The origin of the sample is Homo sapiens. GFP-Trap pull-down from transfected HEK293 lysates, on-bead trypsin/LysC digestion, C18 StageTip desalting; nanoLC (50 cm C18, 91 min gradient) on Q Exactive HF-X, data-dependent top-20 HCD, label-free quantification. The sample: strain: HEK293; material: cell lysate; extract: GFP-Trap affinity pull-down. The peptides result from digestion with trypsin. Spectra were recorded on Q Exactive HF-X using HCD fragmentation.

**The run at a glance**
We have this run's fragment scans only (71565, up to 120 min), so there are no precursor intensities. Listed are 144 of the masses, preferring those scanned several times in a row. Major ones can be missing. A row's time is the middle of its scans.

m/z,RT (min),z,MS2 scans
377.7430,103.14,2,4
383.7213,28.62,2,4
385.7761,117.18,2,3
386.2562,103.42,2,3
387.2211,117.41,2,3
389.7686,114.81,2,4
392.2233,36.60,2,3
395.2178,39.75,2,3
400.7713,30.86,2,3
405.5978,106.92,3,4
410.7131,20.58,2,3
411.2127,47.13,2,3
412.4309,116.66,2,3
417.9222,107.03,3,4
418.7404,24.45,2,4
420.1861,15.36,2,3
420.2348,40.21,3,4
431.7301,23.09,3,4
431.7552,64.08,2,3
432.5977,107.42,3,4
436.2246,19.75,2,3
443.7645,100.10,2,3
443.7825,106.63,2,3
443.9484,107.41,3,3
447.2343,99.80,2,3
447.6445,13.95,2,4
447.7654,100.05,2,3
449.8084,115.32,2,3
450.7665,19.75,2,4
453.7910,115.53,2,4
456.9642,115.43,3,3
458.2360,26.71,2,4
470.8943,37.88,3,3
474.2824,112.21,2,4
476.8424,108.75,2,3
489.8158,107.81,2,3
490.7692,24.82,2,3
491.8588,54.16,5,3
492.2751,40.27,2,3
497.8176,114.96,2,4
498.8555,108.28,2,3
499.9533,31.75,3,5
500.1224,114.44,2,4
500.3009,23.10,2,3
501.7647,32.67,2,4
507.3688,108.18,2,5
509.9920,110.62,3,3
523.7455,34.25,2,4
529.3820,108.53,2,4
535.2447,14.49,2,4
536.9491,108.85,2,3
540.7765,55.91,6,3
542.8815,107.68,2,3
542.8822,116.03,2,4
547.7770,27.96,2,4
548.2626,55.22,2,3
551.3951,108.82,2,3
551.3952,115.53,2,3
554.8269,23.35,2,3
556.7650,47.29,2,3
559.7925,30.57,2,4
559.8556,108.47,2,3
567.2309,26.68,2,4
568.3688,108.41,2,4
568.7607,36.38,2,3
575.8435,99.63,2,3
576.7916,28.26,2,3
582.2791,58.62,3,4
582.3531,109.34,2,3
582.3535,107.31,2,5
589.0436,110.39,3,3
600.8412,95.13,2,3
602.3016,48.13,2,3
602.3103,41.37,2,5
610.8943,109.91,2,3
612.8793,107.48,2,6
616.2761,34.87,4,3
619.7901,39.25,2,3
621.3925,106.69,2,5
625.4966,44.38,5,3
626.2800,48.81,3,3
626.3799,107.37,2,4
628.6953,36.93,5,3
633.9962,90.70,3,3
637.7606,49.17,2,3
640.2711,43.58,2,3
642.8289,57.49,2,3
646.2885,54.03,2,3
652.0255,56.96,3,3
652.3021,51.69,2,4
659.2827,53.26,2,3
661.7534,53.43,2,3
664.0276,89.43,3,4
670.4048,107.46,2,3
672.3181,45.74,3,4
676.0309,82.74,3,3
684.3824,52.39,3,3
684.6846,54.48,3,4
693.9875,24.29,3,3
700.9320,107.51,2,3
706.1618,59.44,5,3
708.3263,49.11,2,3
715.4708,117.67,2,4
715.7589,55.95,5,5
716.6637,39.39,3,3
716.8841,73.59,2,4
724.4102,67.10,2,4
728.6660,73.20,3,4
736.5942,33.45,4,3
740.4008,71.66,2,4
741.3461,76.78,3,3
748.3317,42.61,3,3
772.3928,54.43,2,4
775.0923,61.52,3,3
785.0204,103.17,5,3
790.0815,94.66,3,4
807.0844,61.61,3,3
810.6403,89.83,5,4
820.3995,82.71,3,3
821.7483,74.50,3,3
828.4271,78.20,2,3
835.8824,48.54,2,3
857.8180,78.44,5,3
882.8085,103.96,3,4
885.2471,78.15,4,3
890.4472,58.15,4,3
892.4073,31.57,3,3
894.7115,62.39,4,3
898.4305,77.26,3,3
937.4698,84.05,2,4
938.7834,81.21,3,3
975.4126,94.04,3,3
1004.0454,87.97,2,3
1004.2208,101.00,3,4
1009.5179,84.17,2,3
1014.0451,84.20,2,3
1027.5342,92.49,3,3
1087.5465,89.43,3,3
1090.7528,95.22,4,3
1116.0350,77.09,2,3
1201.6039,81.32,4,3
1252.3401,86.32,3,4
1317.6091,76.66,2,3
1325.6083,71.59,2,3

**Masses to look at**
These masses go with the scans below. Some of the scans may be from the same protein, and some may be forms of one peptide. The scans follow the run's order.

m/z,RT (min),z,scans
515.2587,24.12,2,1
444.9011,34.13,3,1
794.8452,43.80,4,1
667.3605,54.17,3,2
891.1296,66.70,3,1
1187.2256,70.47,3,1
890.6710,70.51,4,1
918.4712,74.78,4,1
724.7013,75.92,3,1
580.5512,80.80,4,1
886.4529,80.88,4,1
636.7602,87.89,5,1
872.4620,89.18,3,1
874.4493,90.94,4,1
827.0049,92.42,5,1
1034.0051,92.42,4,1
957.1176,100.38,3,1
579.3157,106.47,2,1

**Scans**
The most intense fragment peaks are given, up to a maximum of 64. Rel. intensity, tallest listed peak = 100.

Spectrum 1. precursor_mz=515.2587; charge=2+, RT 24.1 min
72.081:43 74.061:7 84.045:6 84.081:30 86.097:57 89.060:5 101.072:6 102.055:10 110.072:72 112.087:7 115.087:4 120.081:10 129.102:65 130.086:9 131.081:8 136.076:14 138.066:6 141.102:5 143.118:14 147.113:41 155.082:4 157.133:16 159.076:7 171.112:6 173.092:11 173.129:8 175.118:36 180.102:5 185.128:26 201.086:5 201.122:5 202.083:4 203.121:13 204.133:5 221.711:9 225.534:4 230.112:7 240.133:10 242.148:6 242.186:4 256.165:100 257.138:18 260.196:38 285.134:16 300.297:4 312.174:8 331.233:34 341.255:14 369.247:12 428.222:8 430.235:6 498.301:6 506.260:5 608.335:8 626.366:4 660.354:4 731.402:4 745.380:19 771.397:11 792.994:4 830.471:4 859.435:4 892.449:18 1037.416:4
Shortlist:
1) HFEQAIER: 0.35
Protein: Mitochondrial inner membrane m-AAA protease component AFG3L2 (AFG3L2, Q9Y4W6), if the peptide is right
Peaks accounted for:
- 84.045: immonium E-H2O
- 86.097: immonium L/I
- 101.072: immonium Q
- 102.055: immonium E
- 110.072: immonium H
- 112.087: immonium R-NH3
- 120.081: immonium F
- 175.118: y1
- 257.138: a2
- 285.134: b2
- 506.260: precursor-H2O(2+)
- 745.380: y6
- 892.449: y7

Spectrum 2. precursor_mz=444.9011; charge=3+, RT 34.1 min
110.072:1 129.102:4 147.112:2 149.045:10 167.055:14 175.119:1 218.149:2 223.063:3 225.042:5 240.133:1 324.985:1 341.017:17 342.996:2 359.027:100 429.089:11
Shortlist:
1) LEKTIDDLEEK: 0.60
Protein: Tropomyosin alpha-4 chain (TPM4, P67936), if the peptide is right
Peaks accounted for:
- 129.102: y1-H2O
- 147.112: y1

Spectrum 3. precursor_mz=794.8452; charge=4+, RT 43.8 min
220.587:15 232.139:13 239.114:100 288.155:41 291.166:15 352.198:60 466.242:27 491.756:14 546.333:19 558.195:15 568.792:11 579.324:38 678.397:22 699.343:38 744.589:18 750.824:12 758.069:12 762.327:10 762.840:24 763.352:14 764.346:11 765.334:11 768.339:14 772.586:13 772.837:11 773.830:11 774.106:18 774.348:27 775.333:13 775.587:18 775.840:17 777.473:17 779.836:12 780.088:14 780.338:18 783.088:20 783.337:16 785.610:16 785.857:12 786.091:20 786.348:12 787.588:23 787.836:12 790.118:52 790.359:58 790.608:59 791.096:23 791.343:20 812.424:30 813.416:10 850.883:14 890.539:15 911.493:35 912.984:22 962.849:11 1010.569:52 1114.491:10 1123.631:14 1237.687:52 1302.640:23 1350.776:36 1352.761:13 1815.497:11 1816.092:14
Shortlist: unidentified

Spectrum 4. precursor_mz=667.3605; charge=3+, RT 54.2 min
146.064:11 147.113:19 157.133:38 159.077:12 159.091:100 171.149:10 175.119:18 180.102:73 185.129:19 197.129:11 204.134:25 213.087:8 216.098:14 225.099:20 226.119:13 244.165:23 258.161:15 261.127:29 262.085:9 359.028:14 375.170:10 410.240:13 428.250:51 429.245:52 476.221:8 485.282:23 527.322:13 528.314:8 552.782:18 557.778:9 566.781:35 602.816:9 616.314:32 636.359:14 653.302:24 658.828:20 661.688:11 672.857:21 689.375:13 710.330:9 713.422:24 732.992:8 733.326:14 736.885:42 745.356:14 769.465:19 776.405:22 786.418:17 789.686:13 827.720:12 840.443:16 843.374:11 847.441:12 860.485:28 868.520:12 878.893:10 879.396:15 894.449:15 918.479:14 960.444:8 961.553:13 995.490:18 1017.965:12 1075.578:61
Shortlist:
1) RAYFDLQTHVIQVPQGK: 0.99
Protein: PHD finger protein 10 (PHF10, Q8WUB8)
Peaks accounted for:
- 147.113: y1
- 204.134: y2
- 261.127: b4-NH3(2+)
- 429.245: y4
- 528.314: y5
- 557.778: b9-H2O(2+)
- 566.781: b9(2+)
- 616.314: b10(2+)
- 653.302: b5
- 661.688: precursor-NH3(3+)
- 672.857: b11(2+)
- 736.885: b12(2+)
- 769.465: y7
- 786.418: b13(2+)
- 868.520: y8
- 894.449: b7
- 918.479: b16-H2O(2+)
- 995.490: b8
Probable co-eluting peptide: IM(+15.99)NTFSVVPSPK/2 at m/z 668.35, with y2 244.165, b3 375.170, y4 428.250, b4 476.221, y5 527.322, y7 713.422, y8 860.485, y10 1075.578

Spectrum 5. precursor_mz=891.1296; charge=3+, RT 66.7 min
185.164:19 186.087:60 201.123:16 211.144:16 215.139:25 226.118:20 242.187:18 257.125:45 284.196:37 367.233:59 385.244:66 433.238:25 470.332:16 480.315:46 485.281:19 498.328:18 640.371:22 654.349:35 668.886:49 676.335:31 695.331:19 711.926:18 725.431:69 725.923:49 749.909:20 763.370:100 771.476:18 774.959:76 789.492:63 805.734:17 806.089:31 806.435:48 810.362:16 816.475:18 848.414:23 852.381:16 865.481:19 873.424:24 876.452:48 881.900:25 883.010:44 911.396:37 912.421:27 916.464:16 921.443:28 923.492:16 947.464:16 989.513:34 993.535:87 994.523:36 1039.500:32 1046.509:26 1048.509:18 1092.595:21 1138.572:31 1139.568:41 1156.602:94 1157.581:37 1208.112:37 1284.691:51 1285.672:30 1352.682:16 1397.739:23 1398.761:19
Shortlist:
1) NAAPILHLSGMDVTIVKTDYEGQAK: 0.90
Protein: Acylglycerol kinase, mitochondrial (AGK, Q53H12)
Peaks accounted for:
- 186.087: b2
- 201.123: y2-NH3
- 257.125: b3
- 695.331: y6
- 810.362: y7
- 911.396: y8
- 921.443: y17(2+)
- 1039.500: y9
- 1046.509: y19(2+)
- 1138.572: y10
- 1139.568: y10 M+1
- 1208.112: y22(2+)
- 1352.682: y12

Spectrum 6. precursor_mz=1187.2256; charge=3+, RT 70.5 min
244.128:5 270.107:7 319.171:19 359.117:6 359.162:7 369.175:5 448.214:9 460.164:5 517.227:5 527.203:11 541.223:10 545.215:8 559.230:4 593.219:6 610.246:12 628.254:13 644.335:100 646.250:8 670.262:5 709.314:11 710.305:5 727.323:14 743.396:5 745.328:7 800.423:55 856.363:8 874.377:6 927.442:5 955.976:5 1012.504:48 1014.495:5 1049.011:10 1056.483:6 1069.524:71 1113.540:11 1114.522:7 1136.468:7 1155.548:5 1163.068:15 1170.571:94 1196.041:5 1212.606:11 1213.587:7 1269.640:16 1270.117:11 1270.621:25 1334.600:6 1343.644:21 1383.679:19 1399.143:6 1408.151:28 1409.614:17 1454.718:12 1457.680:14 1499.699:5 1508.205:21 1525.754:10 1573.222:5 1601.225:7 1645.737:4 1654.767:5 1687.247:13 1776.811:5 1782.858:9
Shortlist:
1) SVGDGETVEFDVVEGEKGAEAANVTGPDGVPVEGSR: 0.99
Protein: Y-box-binding protein 3 (YBX3, P16989)
Peaks accounted for:
- 244.128: b3
- 270.107: int GPD
- 319.171: y3
- 359.117: int GDGE
- 369.175: int PDGV
- 448.214: y4
- 517.227: a6
- 527.203: b6-H2O
- 545.215: b6
- 628.254: b7-H2O
- 644.335: y6
- 727.323: b8-H2O
- 743.396: y7
- 745.328: b8
- 800.423: y8
- 856.363: b9-H2O
- 874.377: b9
- 955.976: y20(2+)
- 1012.504: y10
- 1049.011: y22(2+)
- 1069.524: y11
- 1113.540: y23(2+)
- 1136.468: b11
- 1163.068: y24(2+)
- 1170.571: y12
- 1212.606: y25(2+)
- 1269.640: y13
- 1270.117: y26(2+)
- 1270.621: y26(2+) M+1
- 1334.600: b13
- 1343.644: y27(2+)
- 1383.679: y14
- 1454.718: y15
- 1499.699: y30-NH3(2+)
- 1525.754: y16
- 1782.858: y19

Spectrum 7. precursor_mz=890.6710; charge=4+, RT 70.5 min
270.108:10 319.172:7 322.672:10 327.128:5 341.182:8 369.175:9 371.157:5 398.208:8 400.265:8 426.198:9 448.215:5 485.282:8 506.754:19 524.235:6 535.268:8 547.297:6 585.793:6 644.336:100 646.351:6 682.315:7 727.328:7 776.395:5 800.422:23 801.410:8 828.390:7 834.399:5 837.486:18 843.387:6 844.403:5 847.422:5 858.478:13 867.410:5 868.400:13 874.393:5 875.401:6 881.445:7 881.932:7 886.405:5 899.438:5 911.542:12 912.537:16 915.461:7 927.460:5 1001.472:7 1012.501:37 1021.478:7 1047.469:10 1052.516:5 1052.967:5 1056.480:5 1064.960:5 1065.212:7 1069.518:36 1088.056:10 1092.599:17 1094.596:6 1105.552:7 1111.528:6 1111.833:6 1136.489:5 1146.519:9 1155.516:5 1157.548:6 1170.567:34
Same neutral mass as scan 6, at another charge and at about the same time. Recurring here: that scan's b11, y3, y4, y6, y8, y10, y11 and y12.
Shortlist:
1) SVGDGETVEFDVVEGEKGAEAANVTGPDGVPVEGSR: 0.90
Protein: Y-box-binding protein 3 (YBX3, P16989)
Peaks accounted for:
- 270.108: int GPD
- 319.172: y3
- 322.672: y6(2+)
- 327.128: int GPDG
- 369.175: int PDGV
- 371.157: int TGPD
- 448.215: y4
- 506.754: y10(2+)
- 535.268: y11(2+)
- 585.793: y12(2+)
- 644.336: y6
- 727.328: b8-H2O
- 800.422: y8
- 874.393: b9
- 886.405: precursor-NH3(4+)
- 915.461: y9
- 1012.501: y10
- 1052.516: y11-NH3
- 1069.518: y11
- 1136.489: b11
- 1170.567: y12

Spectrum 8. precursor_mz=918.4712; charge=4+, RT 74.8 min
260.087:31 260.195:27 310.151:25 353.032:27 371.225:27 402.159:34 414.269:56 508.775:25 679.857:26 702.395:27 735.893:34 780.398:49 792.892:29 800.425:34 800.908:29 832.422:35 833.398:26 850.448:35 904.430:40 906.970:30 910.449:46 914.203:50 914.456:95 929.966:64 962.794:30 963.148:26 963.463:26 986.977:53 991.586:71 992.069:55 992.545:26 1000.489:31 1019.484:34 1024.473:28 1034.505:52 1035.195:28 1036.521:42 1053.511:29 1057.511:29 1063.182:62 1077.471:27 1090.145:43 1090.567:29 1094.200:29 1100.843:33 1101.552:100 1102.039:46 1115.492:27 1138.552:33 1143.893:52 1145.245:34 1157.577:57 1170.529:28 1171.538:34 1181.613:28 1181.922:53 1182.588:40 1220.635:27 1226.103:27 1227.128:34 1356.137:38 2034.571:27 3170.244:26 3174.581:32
Shortlist:
1) KIEISTIASNYHLEVNPSDAGNSDRVVIQEMLK: 0.90
Protein: Replication factor C subunit 3 (RFC3, P40938)
Peaks accounted for:
- 260.195: y2
- 371.225: b3
- 735.893: b13(2+)
- 780.398: y14(2+)
- 800.425: b14(2+)
- 906.970: b16(2+)
- 914.203: precursor-NH3(4+)
- 914.456: precursor-NH3(4+) M+1
- 929.966: y17(2+)
- 962.794: y26(3+)
- 986.977: y18(2+)
- 1000.489: y27(3+)
- 1036.521: y19(2+)
- 1063.182: y29(3+)
- 1094.200: b30(3+)
- 1143.893: y31(3+)
- 1157.577: y21(2+)
- 1220.635: b11
- 1226.103: y22(2+)
- 1356.137: y24-NH3(2+)

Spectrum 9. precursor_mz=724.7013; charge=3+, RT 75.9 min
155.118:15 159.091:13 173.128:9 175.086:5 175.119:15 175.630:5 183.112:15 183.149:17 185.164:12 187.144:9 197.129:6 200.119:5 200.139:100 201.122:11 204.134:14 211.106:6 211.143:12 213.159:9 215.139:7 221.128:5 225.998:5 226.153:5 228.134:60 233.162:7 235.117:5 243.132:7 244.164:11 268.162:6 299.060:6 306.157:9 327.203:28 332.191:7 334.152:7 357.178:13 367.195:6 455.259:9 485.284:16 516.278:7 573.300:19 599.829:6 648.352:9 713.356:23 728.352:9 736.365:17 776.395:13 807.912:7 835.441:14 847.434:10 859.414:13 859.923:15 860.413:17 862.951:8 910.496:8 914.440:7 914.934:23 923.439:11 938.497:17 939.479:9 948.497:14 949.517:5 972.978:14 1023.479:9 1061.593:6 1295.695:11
Shortlist:
1) NLVQCGDFPHLLVYGPSGAGK: 0.99
Protein: Replication factor C subunit 3 (RFC3, P40938)
Peaks accounted for:
- 185.164: int LV-CO
- 200.139: a2
- 204.134: y2
- 211.106: b2-NH3
- 213.159: int LV
- 228.134: b2
- 235.117: int PH
- 327.203: b3
- 332.191: y4
- 455.259: b4
- 516.278: y6
- 573.300: y7
- 599.829: y12(2+)
- 648.352: y13(2+)
- 736.365: y8
- 807.912: y16(2+)
- 835.441: y9
- 859.414: y17(2+)
- 859.923: y17(2+) M+1
- 914.440: y18-H2O(2+)
- 914.934: y18-NH3(2+)
- 923.439: y18(2+)
- 948.497: y10
- 972.978: y19(2+)
- 1061.593: y11
- 1295.695: y13

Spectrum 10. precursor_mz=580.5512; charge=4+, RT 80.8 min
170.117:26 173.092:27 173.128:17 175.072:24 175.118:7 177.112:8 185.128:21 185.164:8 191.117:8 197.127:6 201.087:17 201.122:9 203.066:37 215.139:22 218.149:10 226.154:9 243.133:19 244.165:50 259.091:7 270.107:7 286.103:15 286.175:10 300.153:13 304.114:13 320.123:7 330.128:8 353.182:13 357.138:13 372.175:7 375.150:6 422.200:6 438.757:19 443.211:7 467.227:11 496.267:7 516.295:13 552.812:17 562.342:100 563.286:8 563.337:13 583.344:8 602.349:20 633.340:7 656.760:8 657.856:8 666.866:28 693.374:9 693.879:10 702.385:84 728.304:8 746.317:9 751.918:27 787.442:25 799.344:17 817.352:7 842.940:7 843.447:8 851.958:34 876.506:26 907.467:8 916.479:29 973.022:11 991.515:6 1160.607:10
Shortlist:
1) SDTALEEAVAEVLDHRPIEPK: 0.99
Protein: Exopolyphosphatase PRUNE1 (PRUNE1, Q86TP1)
Peaks accounted for:
- 173.092: int TA
- 175.072: a2
- 185.128: int AL
- 201.087: int EA
- 203.066: b2
- 215.139: int LE-CO
- 226.154: y2-H2O
- 243.133: int LE
- 244.165: y2
- 259.091: int EE
- 286.103: b3-H2O
- 286.175: int TAL
- 300.153: int EAV
- 304.114: b3
- 330.128: int EEA
- 357.138: b4-H2O
- 372.175: int LEE
- 375.150: b4
- 438.757: y7(2+)
- 443.211: int ALEE
- 496.267: y8(2+)
- 552.812: y9(2+)
- 583.344: y5
- 602.349: y10(2+)
- 657.856: y11-H2O(2+)
- 666.866: y11(2+)
- 693.374: y12-H2O(2+)
- 693.879: y12-NH3(2+)
- 702.385: y12(2+)
- 728.304: b7-H2O
- 746.317: b7
- 751.918: y13(2+)
- 787.442: y14(2+)
- 799.344: b8-H2O
- 817.352: b8
- 843.447: y15-NH3(2+)
- 851.958: y15(2+)
- 876.506: y7
- 907.467: y16-H2O(2+)
- 916.479: y16(2+)
- 973.022: y17(2+)

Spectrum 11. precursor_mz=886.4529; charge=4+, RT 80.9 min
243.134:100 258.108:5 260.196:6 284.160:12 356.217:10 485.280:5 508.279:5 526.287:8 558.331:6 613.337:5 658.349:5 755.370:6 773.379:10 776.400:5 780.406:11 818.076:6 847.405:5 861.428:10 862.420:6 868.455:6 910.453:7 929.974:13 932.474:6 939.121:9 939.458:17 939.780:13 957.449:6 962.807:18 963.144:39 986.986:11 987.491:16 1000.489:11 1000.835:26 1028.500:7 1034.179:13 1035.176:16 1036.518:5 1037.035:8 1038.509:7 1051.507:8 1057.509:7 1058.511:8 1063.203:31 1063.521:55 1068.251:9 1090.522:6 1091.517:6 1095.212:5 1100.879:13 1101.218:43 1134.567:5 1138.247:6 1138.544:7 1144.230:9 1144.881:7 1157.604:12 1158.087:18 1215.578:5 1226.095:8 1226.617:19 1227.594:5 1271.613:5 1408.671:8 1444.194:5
Relative to scan 8, the neutral mass is about 128.07 Da lighter. Shared peaks include that scan's y14(2+), y17(2+), y18(2+), y19(2+), y22(2+), y26(3+), y27(3+) and y29(3+). Moved by the same mass, divided by the ion's charge: scan 8's b30(3+) to 1051.507 (b29(3+) here).
Shortlist:
1) IEISTIASNYHLEVNPSDAGNSDRVVIQEMLK: 0.90
Protein: Replication factor C subunit 3 (RFC3, P40938)
Peaks accounted for:
- 243.134: b2
- 260.196: y2
- 356.217: b3
- 526.287: b5-H2O
- 558.331: y9(2+)
- 780.406: y14(2+)
- 929.974: y17(2+)
- 939.121: y25(3+)
- 939.458: y25(3+) M+1
- 962.807: y26(3+)
- 963.144: y26(3+) M+1
- 986.986: y18(2+)
- 987.491: y18(2+) M+1
- 1000.489: y27(3+)
- 1034.179: y28(3+)
- 1036.518: y19(2+)
- 1051.507: b29(3+)
- 1063.203: y29(3+)
- 1095.212: b30(3+)
- 1100.879: y30(3+)
- 1101.218: y30(3+) M+1
- 1157.604: y21(2+)
- 1226.095: y22(2+)

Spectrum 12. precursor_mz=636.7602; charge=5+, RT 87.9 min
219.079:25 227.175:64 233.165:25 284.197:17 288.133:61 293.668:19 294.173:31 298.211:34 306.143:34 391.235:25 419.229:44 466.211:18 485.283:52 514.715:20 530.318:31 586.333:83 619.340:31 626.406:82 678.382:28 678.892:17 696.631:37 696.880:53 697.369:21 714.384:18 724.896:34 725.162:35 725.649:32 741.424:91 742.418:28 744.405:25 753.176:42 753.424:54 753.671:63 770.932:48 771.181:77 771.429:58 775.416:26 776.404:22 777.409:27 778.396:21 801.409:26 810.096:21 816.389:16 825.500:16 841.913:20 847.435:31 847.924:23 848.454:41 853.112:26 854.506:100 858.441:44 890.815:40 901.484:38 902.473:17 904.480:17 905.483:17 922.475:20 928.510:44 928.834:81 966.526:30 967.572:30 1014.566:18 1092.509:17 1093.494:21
Shortlist:
1) VALLLLEKEVLDKNDMVELLGPRPFAEK: 0.90
Protein: Mitochondrial inner membrane m-AAA protease component AFG3L2 (AFG3L2, Q9Y4W6)
Peaks accounted for:
- 284.197: b3
- 678.382: y12(2+)
- 801.409: y14(2+)
- 810.096: y21(3+)
- 853.112: y22(3+)
- 858.441: y15(2+)
- 890.815: y23(3+)
- 901.484: y8
- 904.480: b16-NH3(2+)
- 922.475: y16(2+)
- 928.510: y24(3+)
- 1014.566: y9

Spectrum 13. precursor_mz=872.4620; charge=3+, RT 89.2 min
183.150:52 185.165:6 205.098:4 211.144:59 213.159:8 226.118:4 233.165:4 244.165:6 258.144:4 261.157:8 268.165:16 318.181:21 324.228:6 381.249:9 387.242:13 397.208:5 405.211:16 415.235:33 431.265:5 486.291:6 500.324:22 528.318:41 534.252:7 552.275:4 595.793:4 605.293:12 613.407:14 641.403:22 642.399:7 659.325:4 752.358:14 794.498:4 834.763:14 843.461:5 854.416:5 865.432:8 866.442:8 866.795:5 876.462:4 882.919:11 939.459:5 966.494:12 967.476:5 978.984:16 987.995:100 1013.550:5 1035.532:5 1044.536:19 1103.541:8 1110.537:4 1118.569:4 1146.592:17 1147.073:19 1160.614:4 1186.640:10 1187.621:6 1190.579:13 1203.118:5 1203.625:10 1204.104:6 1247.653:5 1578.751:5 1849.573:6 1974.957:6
Shortlist:
1) IPIGFIPLGETSSLSHTLFAESGNK: 0.99
Protein: Acylglycerol kinase, mitochondrial (AGK, Q53H12)
Peaks accounted for:
- 183.150: a2
- 205.098: int GF
- 211.144: b2
- 261.157: y2
- 268.165: int PIG
- 318.181: y3
- 324.228: b3
- 381.249: b4
- 397.208: int PLGE
- 405.211: y4
- 415.235: int PIGF
- 431.265: int IGFI
- 500.324: a5
- 528.318: b5
- 534.252: y5
- 552.275: y10(2+)
- 595.793: y11(2+)
- 605.293: y6
- 613.407: a6
- 641.403: b6
- 752.358: y7
- 834.763: y24(3+)
- 854.416: y16(2+)
- 865.432: y8
- 866.442: precursor-H2O(3+)
- 866.795: precursor-NH3(3+)
- 882.919: y17(2+)
- 939.459: y18(2+)
- 966.494: y9
- 978.984: y19-H2O(2+)
- 987.995: y19(2+)
- 1035.532: y20-H2O(2+)
- 1044.536: y20(2+)
- 1103.541: y10
- 1146.592: y22(2+)
- 1190.579: y11
- 1203.118: y23(2+)
- 1203.625: y23(2+) M+1
- 1578.751: y15
- 1974.957: y19

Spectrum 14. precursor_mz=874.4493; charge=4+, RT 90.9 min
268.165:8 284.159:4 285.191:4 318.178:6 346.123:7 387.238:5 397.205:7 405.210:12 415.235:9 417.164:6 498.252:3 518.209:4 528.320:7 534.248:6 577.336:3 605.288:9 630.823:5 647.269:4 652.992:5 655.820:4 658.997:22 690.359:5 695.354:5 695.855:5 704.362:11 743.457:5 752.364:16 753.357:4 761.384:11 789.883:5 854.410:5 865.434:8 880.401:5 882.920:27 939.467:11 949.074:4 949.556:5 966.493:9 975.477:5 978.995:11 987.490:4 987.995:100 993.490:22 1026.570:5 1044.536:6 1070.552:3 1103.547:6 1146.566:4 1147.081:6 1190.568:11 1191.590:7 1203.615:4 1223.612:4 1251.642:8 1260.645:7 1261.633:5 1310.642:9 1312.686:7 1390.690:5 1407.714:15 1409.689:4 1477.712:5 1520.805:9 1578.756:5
Compared with scan 13, the neutral mass is about 879.40 Da heavier. The peaks in common include scan 13's y10, y11, y15, y16(2+), y17(2+), y18(2+), y19(2+) and y20(2+). Moved by the same mass: scan 13's b3 to 1203.615 (b11 here), b4 to 1260.645 (b12 here), b5 to 1407.714 (b13 here), b6 to 1520.805 (b14 here).
Shortlist:
1) TDEATFSKIPIGFIPLGETSSLSHTLFAESGNK: 0.99
Protein: Acylglycerol kinase, mitochondrial (AGK, Q53H12)
Peaks accounted for:
- 268.165: int PIG
- 318.178: y3
- 346.123: b3
- 397.205: int PLGE
- 405.210: y4
- 415.235: int PIGF
- 417.164: b4
- 498.252: int PLGET
- 518.209: b5
- 528.320: int PIGFI
- 534.248: y5
- 605.288: y6
- 630.823: b12(2+)
- 647.269: b6-H2O
- 658.997: y19(3+)
- 695.354: b13-H2O(2+)
- 695.855: y13(2+)
- 704.362: b13(2+)
- 752.364: y7
- 789.883: y15(2+)
- 854.410: y16(2+)
- 865.434: y8
- 880.401: b8
- 882.920: y17(2+)
- 939.467: y18(2+)
- 966.493: y9
- 975.477: b9-H2O
- 978.995: y19-H2O(2+)
- 987.995: y19(2+)
- 993.490: b9
- 1044.536: y20(2+)
- 1103.547: y10
- 1146.566: y22(2+)
- 1190.568: y11
- 1203.615: b11
- 1251.642: y24(2+)
- 1260.645: b12
- 1390.690: y13
- 1407.714: b13
- 1477.712: y14
- 1520.805: b14
- 1578.756: y15

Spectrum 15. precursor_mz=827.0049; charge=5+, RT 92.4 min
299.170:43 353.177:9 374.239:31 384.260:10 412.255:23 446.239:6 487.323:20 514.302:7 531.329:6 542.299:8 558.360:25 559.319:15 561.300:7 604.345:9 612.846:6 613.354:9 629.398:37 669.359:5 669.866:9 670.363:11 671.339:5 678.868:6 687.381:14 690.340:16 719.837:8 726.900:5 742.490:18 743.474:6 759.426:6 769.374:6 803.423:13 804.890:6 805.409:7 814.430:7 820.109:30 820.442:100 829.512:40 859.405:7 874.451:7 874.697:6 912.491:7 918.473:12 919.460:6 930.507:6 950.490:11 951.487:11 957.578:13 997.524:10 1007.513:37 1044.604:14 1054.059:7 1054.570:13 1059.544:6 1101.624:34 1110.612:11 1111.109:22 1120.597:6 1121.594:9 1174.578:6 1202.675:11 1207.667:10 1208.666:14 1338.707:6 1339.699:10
Shortlist:
1) AAATDHRQELIECVANSDEQLGEMFLEEKIPSISDLK selected as M+1: 0.40
2) AAATDHRQELIECVAN(+0.98)SDEQLGEMFLEEKIPSISDLK: 0.15
Either deamidation, or the instrument picked a heavier isotope.
Protein: Elongation factor G, mitochondrial (GFM1, Q96RP9), if the peptide is right
Peaks accounted for, assuming the first:
- 353.177: b7-H2O(2+)
- 719.837: b13(2+)
- 759.426: y7
- 769.374: b14(2+)
- 804.890: b15(2+)
- 918.473: y16(2+)

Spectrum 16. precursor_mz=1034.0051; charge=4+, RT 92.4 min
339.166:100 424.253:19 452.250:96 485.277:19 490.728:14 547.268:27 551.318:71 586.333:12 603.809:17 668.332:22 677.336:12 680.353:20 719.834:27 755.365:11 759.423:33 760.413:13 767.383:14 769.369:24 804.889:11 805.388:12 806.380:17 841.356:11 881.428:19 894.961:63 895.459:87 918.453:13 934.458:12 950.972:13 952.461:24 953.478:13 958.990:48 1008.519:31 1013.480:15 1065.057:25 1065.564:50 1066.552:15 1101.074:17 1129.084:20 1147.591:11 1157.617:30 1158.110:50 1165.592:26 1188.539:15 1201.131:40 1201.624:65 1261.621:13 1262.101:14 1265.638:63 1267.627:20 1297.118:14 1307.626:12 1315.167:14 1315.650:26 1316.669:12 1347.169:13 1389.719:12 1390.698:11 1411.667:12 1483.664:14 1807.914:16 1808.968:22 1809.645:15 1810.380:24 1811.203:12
Shortlist:
1) AAATDHRQELIECVAN(+0.98)SDEQLGEMFLEEKIPSISDLK selected as M+2: 0.30
2) AAATDHRQELIECVANSDEQLGEMFLEEKIPSISDLK selected as M+3: 0.20
3) AAATDHRQELIECVANSDEQ(+0.98)LGEMFLEEKIPSISDLK selected as M+2: 0.10
Either deamidation, or the instrument picked a heavier isotope.
Protein: Elongation factor G, mitochondrial (GFM1, Q96RP9), if the peptide is right
Peaks accounted for, assuming the first:
- 490.728: b9(2+)
- 547.268: b10(2+)
- 603.809: b11(2+)
- 668.332: b12(2+)
- 719.834: b13(2+)
- 759.423: y7
- 769.369: b14(2+)
- 804.889: b15(2+)
- 805.388: b15(2+) M+1
- 1013.480: y27(3+)
- 1262.101: y22(2+)
- 1347.169: y24(2+)

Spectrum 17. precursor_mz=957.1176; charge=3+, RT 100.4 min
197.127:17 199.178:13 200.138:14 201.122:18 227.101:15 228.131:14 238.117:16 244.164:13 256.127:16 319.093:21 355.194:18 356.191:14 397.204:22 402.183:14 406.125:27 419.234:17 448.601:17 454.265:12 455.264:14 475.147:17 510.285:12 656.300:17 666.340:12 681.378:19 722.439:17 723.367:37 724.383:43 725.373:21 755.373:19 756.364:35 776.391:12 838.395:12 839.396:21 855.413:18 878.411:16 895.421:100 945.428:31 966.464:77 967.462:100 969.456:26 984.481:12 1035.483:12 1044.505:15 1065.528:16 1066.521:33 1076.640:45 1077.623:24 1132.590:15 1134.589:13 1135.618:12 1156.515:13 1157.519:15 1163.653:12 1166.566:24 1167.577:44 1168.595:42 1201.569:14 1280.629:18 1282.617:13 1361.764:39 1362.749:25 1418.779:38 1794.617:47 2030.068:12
Shortlist:
1) (+42.01)-M(+15.99)ESSSSSNSYFSVGPTSPSAVVLLYSK: 0.90
Protein: Dihydroxyacetone phosphate acyltransferase (GNPAT, O15228)
Peaks accounted for:
- 319.093: b2
- 397.204: y3
- 406.125: b3
- 475.147: b4-H2O
- 510.285: y4
- 681.378: y13(2+)
- 722.439: y6
- 1076.640: y10
- 1163.653: y11
- 1361.764: y13
- 1418.779: y14

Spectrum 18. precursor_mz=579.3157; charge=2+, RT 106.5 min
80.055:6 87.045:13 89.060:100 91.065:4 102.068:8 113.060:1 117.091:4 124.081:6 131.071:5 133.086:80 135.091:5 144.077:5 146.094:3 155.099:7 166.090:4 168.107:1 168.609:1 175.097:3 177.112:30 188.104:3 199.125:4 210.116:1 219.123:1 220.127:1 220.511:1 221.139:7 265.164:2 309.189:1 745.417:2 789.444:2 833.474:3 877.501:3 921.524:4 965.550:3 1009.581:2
Shortlist: unidentified

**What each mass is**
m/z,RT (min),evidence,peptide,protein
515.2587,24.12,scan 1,HFEQAIER (only a guess),"AFG3L2, if the peptide is right"
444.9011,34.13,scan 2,LEKTIDDLEEK (uncertain),"TPM4, if the peptide is right"
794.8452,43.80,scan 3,unassigned,-
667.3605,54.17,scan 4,RAYFDLQTHVIQVPQGK,PHF10
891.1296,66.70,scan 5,NAAPILHLSGMDVTIVKTDYEGQAK,AGK
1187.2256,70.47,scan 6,SVGDGETVEFDVVEGEKGAEAANVTGPDGVPVEGSR,YBX3
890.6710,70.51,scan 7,SVGDGETVEFDVVEGEKGAEAANVTGPDGVPVEGSR,YBX3
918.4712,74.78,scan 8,KIEISTIASNYHLEVNPSDAGNSDRVVIQEMLK,RFC3
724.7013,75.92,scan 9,NLVQCGDFPHLLVYGPSGAGK,RFC3
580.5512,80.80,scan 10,SDTALEEAVAEVLDHRPIEPK,PRUNE1
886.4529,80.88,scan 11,IEISTIASNYHLEVNPSDAGNSDRVVIQEMLK,RFC3
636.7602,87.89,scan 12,VALLLLEKEVLDKNDMVELLGPRPFAEK,AFG3L2
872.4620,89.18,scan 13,IPIGFIPLGETSSLSHTLFAESGNK,AGK
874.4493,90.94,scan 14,TDEATFSKIPIGFIPLGETSSLSHTLFAESGNK,AGK
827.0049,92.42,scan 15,AAATDHRQELIECVANSDEQLGEMFLEEKIPSISDLK selected as M+1 (only a guess),"GFM1, if the peptide is right"
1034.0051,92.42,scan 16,AAATDHRQELIECVAN(+0.98)SDEQLGEMFLEEKIPSISDLK selected as M+2 (only a guess),"GFM1, if the peptide is right"
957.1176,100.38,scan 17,(+42.01)-M(+15.99)ESSSSSNSYFSVGPTSPSAVVLLYSK,GNPAT
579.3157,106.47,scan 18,unassigned,-

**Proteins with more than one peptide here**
- Scans 5, 13 and 14: 3 peptides of Acylglycerol kinase, mitochondrial (AGK, Q53H12). These scans cover residues 83-107 and 139-171 of its 422 residues.
- Scans 8, 9 and 11: 3 peptides of Replication factor C subunit 3 (RFC3, P40938). These scans cover residues 28-48 and 81-113 of its 356 residues.